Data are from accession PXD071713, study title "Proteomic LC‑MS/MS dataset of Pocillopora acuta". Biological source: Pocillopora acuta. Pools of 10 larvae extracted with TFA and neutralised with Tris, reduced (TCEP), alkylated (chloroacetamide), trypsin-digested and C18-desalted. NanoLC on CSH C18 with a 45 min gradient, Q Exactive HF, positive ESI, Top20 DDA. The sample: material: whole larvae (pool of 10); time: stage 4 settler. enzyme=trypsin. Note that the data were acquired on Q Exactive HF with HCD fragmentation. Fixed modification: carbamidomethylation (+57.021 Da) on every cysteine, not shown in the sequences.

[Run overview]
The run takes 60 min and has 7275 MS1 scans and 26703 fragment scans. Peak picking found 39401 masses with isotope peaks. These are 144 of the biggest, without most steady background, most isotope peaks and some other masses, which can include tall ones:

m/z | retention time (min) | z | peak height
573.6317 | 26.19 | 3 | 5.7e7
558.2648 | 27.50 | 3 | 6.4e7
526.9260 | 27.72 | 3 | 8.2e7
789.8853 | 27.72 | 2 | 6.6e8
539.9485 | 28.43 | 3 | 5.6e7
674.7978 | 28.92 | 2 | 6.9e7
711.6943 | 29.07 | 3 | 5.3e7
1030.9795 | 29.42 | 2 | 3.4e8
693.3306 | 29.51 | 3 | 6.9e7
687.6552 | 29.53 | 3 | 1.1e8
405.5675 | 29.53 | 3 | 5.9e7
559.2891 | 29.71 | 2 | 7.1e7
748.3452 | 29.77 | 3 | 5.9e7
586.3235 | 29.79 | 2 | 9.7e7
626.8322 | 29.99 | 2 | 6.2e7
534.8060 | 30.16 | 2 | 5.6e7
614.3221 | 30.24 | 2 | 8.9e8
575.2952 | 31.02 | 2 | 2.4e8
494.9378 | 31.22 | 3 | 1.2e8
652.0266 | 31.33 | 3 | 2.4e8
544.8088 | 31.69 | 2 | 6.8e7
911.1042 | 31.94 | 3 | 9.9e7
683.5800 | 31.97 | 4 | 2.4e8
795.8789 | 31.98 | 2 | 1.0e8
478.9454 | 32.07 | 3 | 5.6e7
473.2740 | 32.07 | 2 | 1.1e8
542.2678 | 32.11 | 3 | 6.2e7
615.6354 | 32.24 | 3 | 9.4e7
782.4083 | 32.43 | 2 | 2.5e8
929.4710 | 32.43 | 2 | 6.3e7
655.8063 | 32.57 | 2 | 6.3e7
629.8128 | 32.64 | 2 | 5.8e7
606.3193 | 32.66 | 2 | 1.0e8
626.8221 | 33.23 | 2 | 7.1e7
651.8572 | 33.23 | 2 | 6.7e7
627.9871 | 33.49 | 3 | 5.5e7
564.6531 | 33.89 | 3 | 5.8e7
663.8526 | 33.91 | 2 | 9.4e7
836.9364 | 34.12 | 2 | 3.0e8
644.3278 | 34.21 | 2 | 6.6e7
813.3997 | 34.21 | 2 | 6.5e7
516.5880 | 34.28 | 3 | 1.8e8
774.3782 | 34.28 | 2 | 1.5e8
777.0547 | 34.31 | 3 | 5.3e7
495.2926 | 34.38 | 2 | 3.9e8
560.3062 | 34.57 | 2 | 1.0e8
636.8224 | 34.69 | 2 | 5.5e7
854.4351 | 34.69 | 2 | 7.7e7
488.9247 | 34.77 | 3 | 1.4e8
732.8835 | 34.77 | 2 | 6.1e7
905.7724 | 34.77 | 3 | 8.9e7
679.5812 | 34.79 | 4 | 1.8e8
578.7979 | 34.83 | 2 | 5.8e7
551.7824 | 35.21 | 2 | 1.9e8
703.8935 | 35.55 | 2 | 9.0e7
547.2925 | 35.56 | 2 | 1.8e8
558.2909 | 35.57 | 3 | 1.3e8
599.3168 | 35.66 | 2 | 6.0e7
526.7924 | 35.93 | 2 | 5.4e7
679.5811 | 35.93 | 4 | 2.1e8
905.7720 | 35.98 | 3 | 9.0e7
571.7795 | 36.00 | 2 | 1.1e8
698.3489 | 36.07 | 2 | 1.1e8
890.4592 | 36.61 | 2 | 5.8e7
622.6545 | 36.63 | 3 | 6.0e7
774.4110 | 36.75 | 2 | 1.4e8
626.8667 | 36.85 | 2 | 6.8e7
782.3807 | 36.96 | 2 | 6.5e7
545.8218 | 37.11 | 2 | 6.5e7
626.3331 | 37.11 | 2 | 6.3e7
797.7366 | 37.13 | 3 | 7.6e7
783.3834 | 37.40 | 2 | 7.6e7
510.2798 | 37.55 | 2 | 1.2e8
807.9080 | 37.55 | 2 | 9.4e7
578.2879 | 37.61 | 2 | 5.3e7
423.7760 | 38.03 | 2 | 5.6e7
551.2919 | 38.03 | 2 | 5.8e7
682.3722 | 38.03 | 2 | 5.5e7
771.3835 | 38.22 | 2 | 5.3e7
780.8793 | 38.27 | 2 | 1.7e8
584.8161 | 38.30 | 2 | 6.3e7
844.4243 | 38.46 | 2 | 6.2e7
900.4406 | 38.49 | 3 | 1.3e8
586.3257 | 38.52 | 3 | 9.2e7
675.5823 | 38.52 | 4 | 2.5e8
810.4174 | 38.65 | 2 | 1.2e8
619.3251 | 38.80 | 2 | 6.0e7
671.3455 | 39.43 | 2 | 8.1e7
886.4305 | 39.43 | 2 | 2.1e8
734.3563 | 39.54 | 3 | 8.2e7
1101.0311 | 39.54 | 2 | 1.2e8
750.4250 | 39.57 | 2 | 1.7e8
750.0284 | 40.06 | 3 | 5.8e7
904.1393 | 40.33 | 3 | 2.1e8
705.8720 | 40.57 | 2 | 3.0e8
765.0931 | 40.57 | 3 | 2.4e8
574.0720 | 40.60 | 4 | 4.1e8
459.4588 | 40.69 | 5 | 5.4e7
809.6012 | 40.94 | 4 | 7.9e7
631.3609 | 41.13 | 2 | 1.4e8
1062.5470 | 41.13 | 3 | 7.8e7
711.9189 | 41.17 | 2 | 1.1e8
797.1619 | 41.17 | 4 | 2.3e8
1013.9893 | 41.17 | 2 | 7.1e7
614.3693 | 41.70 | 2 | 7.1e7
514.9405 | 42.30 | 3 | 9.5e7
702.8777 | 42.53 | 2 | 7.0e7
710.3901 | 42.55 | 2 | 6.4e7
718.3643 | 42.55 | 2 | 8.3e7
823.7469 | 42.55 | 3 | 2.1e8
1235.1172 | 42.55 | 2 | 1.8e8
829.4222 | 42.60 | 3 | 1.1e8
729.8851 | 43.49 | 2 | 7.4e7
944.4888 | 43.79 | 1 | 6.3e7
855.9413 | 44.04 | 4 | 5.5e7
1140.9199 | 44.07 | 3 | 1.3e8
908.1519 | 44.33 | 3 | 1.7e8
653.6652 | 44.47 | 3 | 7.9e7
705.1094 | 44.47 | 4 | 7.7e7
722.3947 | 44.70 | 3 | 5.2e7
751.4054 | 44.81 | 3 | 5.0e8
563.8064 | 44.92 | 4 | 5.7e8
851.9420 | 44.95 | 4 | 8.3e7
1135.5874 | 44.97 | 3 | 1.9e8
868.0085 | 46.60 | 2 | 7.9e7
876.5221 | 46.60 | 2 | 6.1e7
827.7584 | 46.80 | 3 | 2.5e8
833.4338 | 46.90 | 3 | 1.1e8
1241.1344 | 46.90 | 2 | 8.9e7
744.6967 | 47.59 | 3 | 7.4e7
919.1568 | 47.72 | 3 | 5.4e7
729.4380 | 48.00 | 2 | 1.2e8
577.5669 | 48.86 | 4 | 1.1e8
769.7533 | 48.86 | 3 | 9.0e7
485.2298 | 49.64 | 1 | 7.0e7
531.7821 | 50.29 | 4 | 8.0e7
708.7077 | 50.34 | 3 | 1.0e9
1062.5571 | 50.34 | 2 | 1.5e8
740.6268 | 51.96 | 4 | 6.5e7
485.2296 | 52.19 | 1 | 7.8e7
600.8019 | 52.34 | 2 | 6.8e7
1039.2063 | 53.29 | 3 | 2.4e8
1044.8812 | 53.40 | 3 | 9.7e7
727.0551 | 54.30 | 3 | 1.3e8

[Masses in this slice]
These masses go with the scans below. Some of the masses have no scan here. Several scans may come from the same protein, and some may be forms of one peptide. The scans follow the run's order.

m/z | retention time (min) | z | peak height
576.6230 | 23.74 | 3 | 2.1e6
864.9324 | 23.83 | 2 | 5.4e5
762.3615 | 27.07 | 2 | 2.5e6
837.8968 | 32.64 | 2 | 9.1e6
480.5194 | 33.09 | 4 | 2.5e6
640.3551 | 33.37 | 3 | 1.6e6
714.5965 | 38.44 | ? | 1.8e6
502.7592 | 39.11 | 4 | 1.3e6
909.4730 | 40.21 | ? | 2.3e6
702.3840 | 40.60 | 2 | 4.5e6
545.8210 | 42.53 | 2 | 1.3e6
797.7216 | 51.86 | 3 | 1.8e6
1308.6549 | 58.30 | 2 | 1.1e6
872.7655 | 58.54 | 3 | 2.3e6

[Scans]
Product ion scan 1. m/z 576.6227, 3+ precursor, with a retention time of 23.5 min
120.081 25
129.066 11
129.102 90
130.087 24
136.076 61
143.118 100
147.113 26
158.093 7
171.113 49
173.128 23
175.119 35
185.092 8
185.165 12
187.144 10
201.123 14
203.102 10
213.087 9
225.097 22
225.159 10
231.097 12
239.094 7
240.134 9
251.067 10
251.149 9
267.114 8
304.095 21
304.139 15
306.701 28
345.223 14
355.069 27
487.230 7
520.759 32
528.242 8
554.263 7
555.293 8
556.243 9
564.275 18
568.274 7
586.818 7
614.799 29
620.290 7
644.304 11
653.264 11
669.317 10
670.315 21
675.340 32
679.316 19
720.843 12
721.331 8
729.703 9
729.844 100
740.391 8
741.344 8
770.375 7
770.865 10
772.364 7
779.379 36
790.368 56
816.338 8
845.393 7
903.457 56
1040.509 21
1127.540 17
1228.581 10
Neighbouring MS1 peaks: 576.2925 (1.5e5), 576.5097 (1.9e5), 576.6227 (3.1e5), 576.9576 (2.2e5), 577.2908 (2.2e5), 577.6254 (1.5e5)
Top hit: GLVTETSHLDSNEGIR
Confidence in the match: 0.99
Protein: Citrate synthase (pdam_00005771, A0A3M6UV35, Pocillopora damicornis)
Fragment assignments:
- a2, 143.118
- y13²⁺, 729.844
- y8, 903.457
- y7, 790.368
- b2, 171.113
- y14²⁺, 779.379
- y1, 175.119
- y9²⁺, 520.759
- y6, 675.340
- y11²⁺, 614.799
- int. VT-CO, 173.128
- int. SH, 225.097
- y12-H2O²⁺, 670.315
- y9, 1040.509
- y12²⁺, 679.316
- y10²⁺, 564.275
- y10, 1127.540
- int. VT, 201.123
- y3, 345.223
- int. TE, 231.097
- y11, 1228.581
- y14-NH3²⁺, 770.865
- int. TE-CO, 203.102
- int. HL, 251.149
- int. TE-H2O, 213.087
- y13-NH3²⁺, 721.331
- y14-H2O²⁺, 770.375
- y7-H2O, 772.364
- y1-NH3, 158.093

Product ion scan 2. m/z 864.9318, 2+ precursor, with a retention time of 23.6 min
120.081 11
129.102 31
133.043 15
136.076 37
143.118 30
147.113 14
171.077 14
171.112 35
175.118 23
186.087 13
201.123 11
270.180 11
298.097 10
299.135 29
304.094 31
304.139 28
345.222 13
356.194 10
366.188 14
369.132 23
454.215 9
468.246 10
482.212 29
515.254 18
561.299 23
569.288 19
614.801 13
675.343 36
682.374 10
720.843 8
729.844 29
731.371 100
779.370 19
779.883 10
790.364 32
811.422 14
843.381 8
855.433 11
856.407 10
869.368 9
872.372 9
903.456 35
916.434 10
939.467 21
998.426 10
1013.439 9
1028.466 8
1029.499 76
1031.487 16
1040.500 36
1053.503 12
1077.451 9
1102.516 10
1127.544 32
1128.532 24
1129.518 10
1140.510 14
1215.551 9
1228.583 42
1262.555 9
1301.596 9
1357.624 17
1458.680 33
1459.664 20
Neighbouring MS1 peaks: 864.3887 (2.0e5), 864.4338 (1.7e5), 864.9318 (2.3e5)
Top hit: GLVTETSHLDSNEGIR isolated at M+1
Confidence in the match: 0.99
Protein: Citrate synthase (pdam_00005771, A0A3M6UV35, Pocillopora damicornis)
Fragment assignments:
- y11, 1228.583
- y6, 675.343
- y9, 1040.500
- b2, 171.112
- y8, 903.456
- y13, 1458.680
- y7, 790.364
- y10, 1127.544
- a2, 143.118
- y13²⁺, 729.844
- y1, 175.118
- y14²⁺, 779.370
- y12, 1357.624
- y11²⁺, 614.801
- y3, 345.222
- b10, 1053.503
- b3, 270.180
- prec-H2O²⁺, 855.433
- b14²⁺, 720.843

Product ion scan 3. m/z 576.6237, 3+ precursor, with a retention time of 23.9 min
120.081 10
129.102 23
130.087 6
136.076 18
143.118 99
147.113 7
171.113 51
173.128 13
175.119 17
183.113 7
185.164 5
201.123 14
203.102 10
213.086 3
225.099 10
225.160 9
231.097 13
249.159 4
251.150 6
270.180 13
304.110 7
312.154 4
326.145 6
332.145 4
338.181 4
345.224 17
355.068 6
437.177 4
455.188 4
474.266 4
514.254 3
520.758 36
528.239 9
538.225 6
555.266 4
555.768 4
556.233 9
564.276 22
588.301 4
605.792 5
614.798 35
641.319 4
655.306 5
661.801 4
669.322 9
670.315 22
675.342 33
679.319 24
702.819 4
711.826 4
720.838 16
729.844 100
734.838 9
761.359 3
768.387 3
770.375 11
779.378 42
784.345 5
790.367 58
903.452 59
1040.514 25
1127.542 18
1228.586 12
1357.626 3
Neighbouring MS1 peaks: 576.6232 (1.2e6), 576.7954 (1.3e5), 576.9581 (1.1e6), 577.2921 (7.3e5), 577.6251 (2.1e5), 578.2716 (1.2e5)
The same precursor as scan 1 and at about the same time. Shared peaks include scan 1's y9²⁺, y10, y10²⁺, y11, y11²⁺, y12²⁺, y13²⁺ and y14²⁺.
Top hit: GLVTETSHLDSNEGIR
Confidence in the match: 0.99
Protein: Citrate synthase (pdam_00005771, A0A3M6UV35, Pocillopora damicornis)
Fragment assignments:
- y13²⁺, 729.844
- a2, 143.118
- y8, 903.452
- y7, 790.367
- b2, 171.113
- y14²⁺, 779.378
- y9²⁺, 520.758
- y11²⁺, 614.798
- y6, 675.342
- y9, 1040.514
- y12²⁺, 679.319
- y12-H2O²⁺, 670.315
- y10²⁺, 564.276
- y10, 1127.542
- y1, 175.119
- y3, 345.224
- b14²⁺, 720.838
- int. VT, 201.123
- int. VT-CO, 173.128
- b3, 270.180
- int. TE, 231.097
- y11, 1228.586
- y14-H2O²⁺, 770.375
- int. TE-CO, 203.102
- int. SH, 225.099
- int. VT-H2O, 183.113
- int. TSH, 326.145
- int. HL, 251.150
- y11-H2O²⁺, 605.792
- y4, 474.266
- int. TET, 332.145
- y10-H2O²⁺ isotope, 555.768
- y10-H2O²⁺, 555.266
- int. SHL, 338.181
- int. ETSH, 455.188
- b14-H2O²⁺, 711.826
- int. TE-H2O, 213.086
- y12, 1357.626

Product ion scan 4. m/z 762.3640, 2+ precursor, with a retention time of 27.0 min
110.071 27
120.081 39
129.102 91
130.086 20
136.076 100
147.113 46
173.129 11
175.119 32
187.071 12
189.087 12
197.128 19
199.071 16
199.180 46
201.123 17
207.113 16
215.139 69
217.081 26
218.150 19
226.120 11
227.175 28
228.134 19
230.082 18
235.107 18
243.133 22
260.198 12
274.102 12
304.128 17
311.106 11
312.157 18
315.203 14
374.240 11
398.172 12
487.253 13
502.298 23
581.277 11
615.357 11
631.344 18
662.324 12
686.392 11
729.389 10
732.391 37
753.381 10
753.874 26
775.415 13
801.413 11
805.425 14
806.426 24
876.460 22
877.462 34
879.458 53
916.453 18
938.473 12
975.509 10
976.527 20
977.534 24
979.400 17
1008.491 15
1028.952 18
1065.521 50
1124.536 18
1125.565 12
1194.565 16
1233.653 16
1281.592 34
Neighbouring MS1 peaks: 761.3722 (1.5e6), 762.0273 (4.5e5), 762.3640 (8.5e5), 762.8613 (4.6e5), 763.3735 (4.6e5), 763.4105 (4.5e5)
Top hit: ELSEGEFTEGANIK
Confidence in the match: 0.99
Protein: Enoyl reductase (ER) domain-containing protein (PMEA_00022880, A0AAU9XFJ5, Pocillopora meandrina)
Fragment assignments:
- y1-H2O, 129.102
- a2, 215.139
- y8, 879.458
- y10, 1065.521
- y1, 147.113
- imm. F, 120.081
- y7, 732.391
- y12, 1281.592
- y5, 502.298
- b2, 243.133
- y1-NH3, 130.086
- y6, 631.344
- b3-H2O, 312.157
- y11, 1194.565
- y9, 1008.491
- int. SEG, 274.102
- y2, 260.198
- y3, 374.240

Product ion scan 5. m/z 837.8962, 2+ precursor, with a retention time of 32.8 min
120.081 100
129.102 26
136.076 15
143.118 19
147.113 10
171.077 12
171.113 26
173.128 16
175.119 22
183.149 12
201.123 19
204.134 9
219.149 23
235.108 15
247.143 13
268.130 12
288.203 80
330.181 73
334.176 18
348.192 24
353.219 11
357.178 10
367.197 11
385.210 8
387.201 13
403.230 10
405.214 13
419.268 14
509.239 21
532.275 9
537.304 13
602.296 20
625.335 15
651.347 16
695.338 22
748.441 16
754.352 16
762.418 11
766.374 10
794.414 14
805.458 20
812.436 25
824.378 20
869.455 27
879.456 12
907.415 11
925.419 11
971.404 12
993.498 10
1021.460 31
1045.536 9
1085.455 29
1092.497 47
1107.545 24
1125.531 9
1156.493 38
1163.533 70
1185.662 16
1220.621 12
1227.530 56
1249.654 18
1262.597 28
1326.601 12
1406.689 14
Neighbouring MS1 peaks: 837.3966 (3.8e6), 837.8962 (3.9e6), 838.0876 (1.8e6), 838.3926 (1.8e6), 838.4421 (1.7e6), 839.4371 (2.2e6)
Top hit: LSFVAANM[Oxidation]EYEDIR isolated at M+1
Confidence in the match: 0.90
Protein: GST N-terminal domain-containing protein (pdam_00025155, A0A3M6TMD4, Pocillopora damicornis)
Fragment assignments:
- imm. F, 120.081
- y2, 288.203
- b3-H2O, 330.181
- y10-CH4SO, 1163.533
- y10, 1227.530
- y9-CH4SO, 1092.497
- y9, 1156.493
- y8-CH4SO, 1021.460
- y8, 1085.455
- y11-CH4SO, 1262.597
- int. VA, 171.113
- b3, 348.192
- int. FV-CO, 219.149
- y1, 175.119
- y5, 695.338
- y6, 824.378
- b2, 201.123
- int. VA-CO, 143.118
- int. SFV, 334.176
- a2, 173.128
- int. SF, 235.108
- imm. Y, 136.076
- int. SFVA, 405.214
- int. FV, 247.143
- y11, 1326.601
- y7-CH4SO, 907.415
- y3, 403.230
- y4, 532.275

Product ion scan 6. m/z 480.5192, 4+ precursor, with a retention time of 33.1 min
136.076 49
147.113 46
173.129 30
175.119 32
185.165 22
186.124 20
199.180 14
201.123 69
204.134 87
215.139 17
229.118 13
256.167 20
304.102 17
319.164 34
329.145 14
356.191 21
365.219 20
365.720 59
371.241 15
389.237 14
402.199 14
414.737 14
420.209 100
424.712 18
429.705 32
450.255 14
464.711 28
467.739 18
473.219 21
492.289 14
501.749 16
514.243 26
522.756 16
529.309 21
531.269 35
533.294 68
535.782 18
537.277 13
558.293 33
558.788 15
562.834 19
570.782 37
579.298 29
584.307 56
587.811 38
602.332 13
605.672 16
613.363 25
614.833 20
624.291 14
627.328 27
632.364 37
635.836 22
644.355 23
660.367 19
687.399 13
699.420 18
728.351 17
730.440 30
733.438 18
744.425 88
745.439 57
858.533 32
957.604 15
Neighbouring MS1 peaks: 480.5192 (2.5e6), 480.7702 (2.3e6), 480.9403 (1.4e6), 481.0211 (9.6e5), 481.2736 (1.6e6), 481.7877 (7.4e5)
Top hit: NGM[Oxidation]RPGVPHVLLVITDGK
Confidence in the match: 0.98
Protein: VWFA domain-containing protein (pdam_00008052, A0A3M6TE67, Pocillopora damicornis)
Fragment assignments:
- y4, 420.209
- y2, 204.134
- y5, 533.294
- y7, 745.439
- y1, 147.113
- b11²⁺, 587.811
- y6, 632.364
- b10²⁺, 531.269
- y3, 319.164
- y8, 858.533
- b11-NH3²⁺, 579.298
- b12²⁺, 644.355
- b12-NH3²⁺, 635.836
- b9-NH3²⁺, 473.219
- y2-H2O, 186.124
- b7, 728.351
- b10-NH3²⁺, 522.756
- y9, 957.604
- y4-H2O, 402.199

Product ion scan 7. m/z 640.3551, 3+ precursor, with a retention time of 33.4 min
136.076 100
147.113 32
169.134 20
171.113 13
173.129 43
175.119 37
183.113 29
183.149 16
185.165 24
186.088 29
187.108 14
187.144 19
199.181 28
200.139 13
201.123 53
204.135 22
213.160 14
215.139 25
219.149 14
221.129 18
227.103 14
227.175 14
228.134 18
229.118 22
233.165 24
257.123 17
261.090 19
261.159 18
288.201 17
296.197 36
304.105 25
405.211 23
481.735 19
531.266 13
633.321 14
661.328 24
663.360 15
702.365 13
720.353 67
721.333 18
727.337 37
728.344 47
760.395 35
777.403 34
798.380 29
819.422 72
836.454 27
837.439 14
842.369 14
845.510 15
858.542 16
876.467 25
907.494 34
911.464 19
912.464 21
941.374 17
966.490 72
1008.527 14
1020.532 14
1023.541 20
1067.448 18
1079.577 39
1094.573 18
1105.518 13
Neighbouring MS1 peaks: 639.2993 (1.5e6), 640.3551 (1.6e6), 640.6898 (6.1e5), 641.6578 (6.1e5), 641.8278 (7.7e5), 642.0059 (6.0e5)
Same neutral mass as scan 6, in a different charge state and at about the same time. The peaks in common include scan 6's b7, b10²⁺, y1, y2 and y8.
Top hit: NGM[Oxidation]RPGVPHVLLVITDGK
Confidence in the match: 0.90
Protein: VWFA domain-containing protein (pdam_00008052, A0A3M6TE67, Pocillopora damicornis)
Fragment assignments:
- b7, 728.344
- y1, 147.113
- y2, 204.135
- b9²⁺, 481.735
- y8, 858.542
- y2-NH3, 187.108
- b10²⁺, 531.266
Probable second peptide in the scan: VTLFVSDISGNK (2+, m/z 640.35): b2 201.123, y4 405.211, y6 633.321, y7 720.353, y8 819.422, y9 966.490, y10 1079.577

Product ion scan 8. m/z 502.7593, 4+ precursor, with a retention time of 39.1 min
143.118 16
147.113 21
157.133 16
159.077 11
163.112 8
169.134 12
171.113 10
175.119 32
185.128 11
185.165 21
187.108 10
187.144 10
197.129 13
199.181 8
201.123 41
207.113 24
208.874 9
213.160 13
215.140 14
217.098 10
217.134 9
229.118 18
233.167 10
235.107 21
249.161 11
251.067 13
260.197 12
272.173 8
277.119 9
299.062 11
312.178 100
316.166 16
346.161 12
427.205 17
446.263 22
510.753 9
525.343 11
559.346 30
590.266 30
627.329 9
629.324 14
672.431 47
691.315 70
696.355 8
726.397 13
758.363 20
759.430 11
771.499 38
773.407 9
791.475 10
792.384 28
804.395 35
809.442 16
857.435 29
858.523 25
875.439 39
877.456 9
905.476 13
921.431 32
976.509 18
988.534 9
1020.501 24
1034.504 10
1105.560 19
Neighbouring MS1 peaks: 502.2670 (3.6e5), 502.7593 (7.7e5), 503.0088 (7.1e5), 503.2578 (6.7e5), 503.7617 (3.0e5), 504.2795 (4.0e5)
Top hit: VEIRPMMYLALTYDHR
Confidence in the match: 0.99
Protein: Dihydrolipoyllysine-residue succinyltransferase component of 2-oxoglutarate dehydrogenase complex, mitochondrial (pdam_00016008, A0A3M6UUK9, Pocillopora damicornis)
Fragment assignments:
- y2, 312.178
- y5, 691.315
- a2, 201.123
- y7, 875.439
- y6, 804.395
- y1, 175.119
- y4, 590.266
- b7, 857.435
- b8, 1020.501
- b2, 229.118
- y3, 427.205
- b6, 726.397
- y5²⁺, 346.161
- b8²⁺, 510.753

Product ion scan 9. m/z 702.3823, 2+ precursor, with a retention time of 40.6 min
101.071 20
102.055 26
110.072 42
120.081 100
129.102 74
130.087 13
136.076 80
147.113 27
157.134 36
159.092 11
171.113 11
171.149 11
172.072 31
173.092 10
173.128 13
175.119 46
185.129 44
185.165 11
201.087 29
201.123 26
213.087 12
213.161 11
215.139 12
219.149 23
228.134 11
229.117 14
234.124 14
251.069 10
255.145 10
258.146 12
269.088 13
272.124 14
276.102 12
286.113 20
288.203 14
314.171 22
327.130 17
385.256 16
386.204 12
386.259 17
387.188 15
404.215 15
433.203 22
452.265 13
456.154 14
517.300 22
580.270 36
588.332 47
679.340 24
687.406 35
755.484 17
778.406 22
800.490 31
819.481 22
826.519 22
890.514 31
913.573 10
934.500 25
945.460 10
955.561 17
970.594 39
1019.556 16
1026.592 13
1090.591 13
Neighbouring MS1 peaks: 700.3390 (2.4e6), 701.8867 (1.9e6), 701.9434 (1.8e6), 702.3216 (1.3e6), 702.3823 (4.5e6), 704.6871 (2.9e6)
Top hit: LAEAEASLM[Oxidation]ALLR
Confidence in the match: 0.99
Protein: Tektin (pdam_00019731, A0A3M6TVP2, Pocillopora damicornis)
Fragment assignments:
- y1, 175.119
- b2, 185.129
- a2, 157.134
- y8, 890.514
- imm. E, 102.055
- b3, 314.171
- y7, 819.481
- y8-CH4SO, 826.519
- y9-CH4SO, 955.561
- y9, 1019.556
- y2, 288.203
- y10-CH4SO, 1026.592
- y10, 1090.591

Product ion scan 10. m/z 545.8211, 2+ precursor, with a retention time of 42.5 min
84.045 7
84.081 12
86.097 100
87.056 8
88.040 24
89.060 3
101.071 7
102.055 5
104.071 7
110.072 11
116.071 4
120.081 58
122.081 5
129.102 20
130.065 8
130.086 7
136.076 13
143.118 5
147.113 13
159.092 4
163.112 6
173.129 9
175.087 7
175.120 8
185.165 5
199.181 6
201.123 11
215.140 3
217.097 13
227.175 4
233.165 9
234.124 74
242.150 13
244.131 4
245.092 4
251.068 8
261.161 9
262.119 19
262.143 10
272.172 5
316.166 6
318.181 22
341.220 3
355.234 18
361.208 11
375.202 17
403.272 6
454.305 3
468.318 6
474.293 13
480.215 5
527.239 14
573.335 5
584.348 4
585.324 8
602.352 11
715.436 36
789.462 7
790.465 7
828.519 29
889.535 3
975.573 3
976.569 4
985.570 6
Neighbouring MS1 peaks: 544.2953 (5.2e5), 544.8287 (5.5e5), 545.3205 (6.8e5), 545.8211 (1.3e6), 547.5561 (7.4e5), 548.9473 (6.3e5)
Top hit: NFLLQLVDK isolated at M+1
Confidence in the match: 0.99
Protein: VWFA domain-containing protein (pdam_00008052, A0A3M6TE67, Pocillopora damicornis)
Fragment assignments:
- imm. L/I, 86.097
- a2, 234.124
- imm. F, 120.081
- y6, 715.436
- y7, 828.519
- imm. D, 88.040
- y1-H2O, 129.102
- b2, 262.119
- int. LLQ, 355.234
- b3, 375.202
- int. LQ, 242.150
- y1, 147.113
- y4, 474.293
- imm. K-NH3, 84.081
- y5, 602.352
- y3, 361.208
- y2, 262.143
- int. FL, 261.161
- int. FL-CO, 233.165
- y5-NH3, 585.324
- a1, 87.056
- imm. Q, 101.071
- y1-NH3, 130.086
- imm. Q-NH3, 84.045
- int. LLQL, 468.318
- int. LL-CO, 199.181
- int. LL, 227.175
- y2-H2O, 244.131
- b2-NH3, 245.092
- int. LQLV, 454.305
- int. QLV, 341.220

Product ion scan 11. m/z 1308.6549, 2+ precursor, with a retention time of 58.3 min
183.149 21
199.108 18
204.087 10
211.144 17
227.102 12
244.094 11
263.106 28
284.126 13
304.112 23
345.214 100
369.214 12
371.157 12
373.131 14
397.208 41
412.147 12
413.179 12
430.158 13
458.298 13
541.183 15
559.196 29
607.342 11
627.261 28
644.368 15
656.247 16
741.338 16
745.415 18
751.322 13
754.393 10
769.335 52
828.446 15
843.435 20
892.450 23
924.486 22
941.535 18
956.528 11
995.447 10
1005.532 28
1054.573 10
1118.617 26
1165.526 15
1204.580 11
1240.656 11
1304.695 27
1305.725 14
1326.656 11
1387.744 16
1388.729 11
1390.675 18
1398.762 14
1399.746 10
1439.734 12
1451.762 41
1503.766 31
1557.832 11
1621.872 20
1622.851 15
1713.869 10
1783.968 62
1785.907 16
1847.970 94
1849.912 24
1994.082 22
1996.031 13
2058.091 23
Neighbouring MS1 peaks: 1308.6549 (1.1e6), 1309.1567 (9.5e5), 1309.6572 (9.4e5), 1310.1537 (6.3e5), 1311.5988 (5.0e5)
Top hit: ADGGEEPLPEGIFWLLM[Oxidation]TGEIPTK
Confidence in the match: 0.99
Protein: Citrate synthase (pdam_00005771, A0A3M6UV35, Pocillopora damicornis)
Fragment assignments:
- y3, 345.214
- y16, 1847.970
- y16-CH4SO, 1783.968
- b8, 769.335
- int. LPEG, 397.208
- y12, 1451.762
- b6, 559.196
- y9, 1005.532
- y11, 1304.695
- y10, 1118.617
- y18, 2058.091
- y8, 892.450
- y16²⁺, 924.486
- int. PL-CO, 183.149
- y14, 1621.872
- int. PT, 199.108
- y9-CH4SO, 941.535
- y7, 745.415
- int. PL, 211.144
- a8, 741.338
- b7, 656.247
- b6-H2O, 541.183
- y6, 644.368
- y8-CH4SO, 828.446
- b12, 1165.526
- b8-H2O, 751.322
- int. PEG, 284.126
- y4, 458.298
- b5, 430.158
- int. EP, 227.102
- b5-H2O, 412.147
- b3, 244.094
- b10, 995.447

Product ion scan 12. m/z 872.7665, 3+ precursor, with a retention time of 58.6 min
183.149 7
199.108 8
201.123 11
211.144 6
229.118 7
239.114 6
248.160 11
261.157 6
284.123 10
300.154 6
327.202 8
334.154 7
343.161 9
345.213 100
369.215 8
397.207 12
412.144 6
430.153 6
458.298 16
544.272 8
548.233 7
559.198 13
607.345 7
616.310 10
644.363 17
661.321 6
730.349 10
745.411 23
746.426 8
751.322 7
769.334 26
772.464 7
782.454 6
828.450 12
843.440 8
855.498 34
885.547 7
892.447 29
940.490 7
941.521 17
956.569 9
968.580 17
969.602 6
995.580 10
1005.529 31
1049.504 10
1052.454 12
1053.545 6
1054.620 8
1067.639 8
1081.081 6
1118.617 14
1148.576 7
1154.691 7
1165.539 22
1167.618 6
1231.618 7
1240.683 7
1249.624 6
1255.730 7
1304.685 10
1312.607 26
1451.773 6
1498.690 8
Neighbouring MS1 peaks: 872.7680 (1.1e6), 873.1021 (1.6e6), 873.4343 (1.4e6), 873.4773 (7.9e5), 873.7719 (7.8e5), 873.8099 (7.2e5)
Same neutral mass as scan 11, in a different charge state and at about the same time. Recurring here: scan 11's y4, y6, y7, y8, y9, y10, y11 and y12.
Top hit: ADGGEEPLPEGIFWLLM[Oxidation]TGEIPTK
Confidence in the match: 0.99
Protein: Citrate synthase (pdam_00005771, A0A3M6UV35, Pocillopora damicornis)
Fragment assignments:
- y3, 345.213
- y9, 1005.529
- y8, 892.447
- b8, 769.334
- b13, 1312.607
- y7, 745.411
- b12, 1165.539
- y6, 644.363
- y4, 458.298
- y10, 1118.617
- b6, 559.198
- int. LPEG, 397.207
- b11, 1052.454
- y8-CH4SO, 828.450
- y2, 248.160
- int. PEG, 284.123
- y11, 1304.685
- y10-CH4SO, 1054.620
- b14, 1498.690
- y3-H2O, 327.202
- int. PT, 199.108
- int. PLPEGI, 607.345
- int. FW, 334.154
- int. PL-CO, 183.149
- b8-H2O, 751.322
- int. PL, 211.144
- y12, 1451.773
- int. EGI, 300.154
- b5, 430.153
- b5-H2O, 412.144

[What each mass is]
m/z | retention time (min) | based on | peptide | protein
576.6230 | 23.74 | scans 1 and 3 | GLVTETSHLDSNEGIR | Citrate synthase (A0A3M6UV35)
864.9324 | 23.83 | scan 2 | GLVTETSHLDSNEGIR isolated at M+1 | Citrate synthase (A0A3M6UV35)
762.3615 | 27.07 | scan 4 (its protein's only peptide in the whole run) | ELSEGEFTEGANIK | Enoyl reductase (ER) domain-containing protein (A0AAU9XFJ5) (rests on one peptide)
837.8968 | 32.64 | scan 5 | LSFVAANM[Oxidation]EYEDIR isolated at M+1 | GST N-terminal domain-containing protein (A0A3M6TMD4)
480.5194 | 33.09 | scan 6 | NGM[Oxidation]RPGVPHVLLVITDGK | VWFA domain-containing protein (A0A3M6TE67)
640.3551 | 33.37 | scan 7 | NGM[Oxidation]RPGVPHVLLVITDGK | VWFA domain-containing protein (A0A3M6TE67)
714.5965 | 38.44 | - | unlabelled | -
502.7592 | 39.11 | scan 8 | VEIRPMMYLALTYDHR | Dihydrolipoyllysine-residue succinyltransferase component of 2-oxoglutarate dehydrogenase complex, mitochondrial (A0A3M6UUK9)
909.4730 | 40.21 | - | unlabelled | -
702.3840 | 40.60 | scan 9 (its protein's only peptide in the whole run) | LAEAEASLM[Oxidation]ALLR | Tektin (A0A3M6TVP2) (rests on one peptide)
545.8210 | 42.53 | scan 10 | NFLLQLVDK isolated at M+1 | VWFA domain-containing protein (A0A3M6TE67)
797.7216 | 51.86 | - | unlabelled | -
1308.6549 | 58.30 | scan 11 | ADGGEEPLPEGIFWLLM[Oxidation]TGEIPTK | Citrate synthase (A0A3M6UV35)
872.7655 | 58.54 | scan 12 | ADGGEEPLPEGIFWLLM[Oxidation]TGEIPTK | Citrate synthase (A0A3M6UV35)

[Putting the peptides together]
- Scans 1, 2, 3, 11 and 12: 2 peptides of Citrate synthase (pdam_00005771, A0A3M6UV35, Pocillopora damicornis). These scans cover residues 85-100 and 116-139 of its 425 residues.
- Scans 6, 7 and 10: 2 peptides of VWFA domain-containing protein (pdam_00008052, A0A3M6TE67, Pocillopora damicornis). These scans cover residues 232-240 and 308-325 of its 523 residues.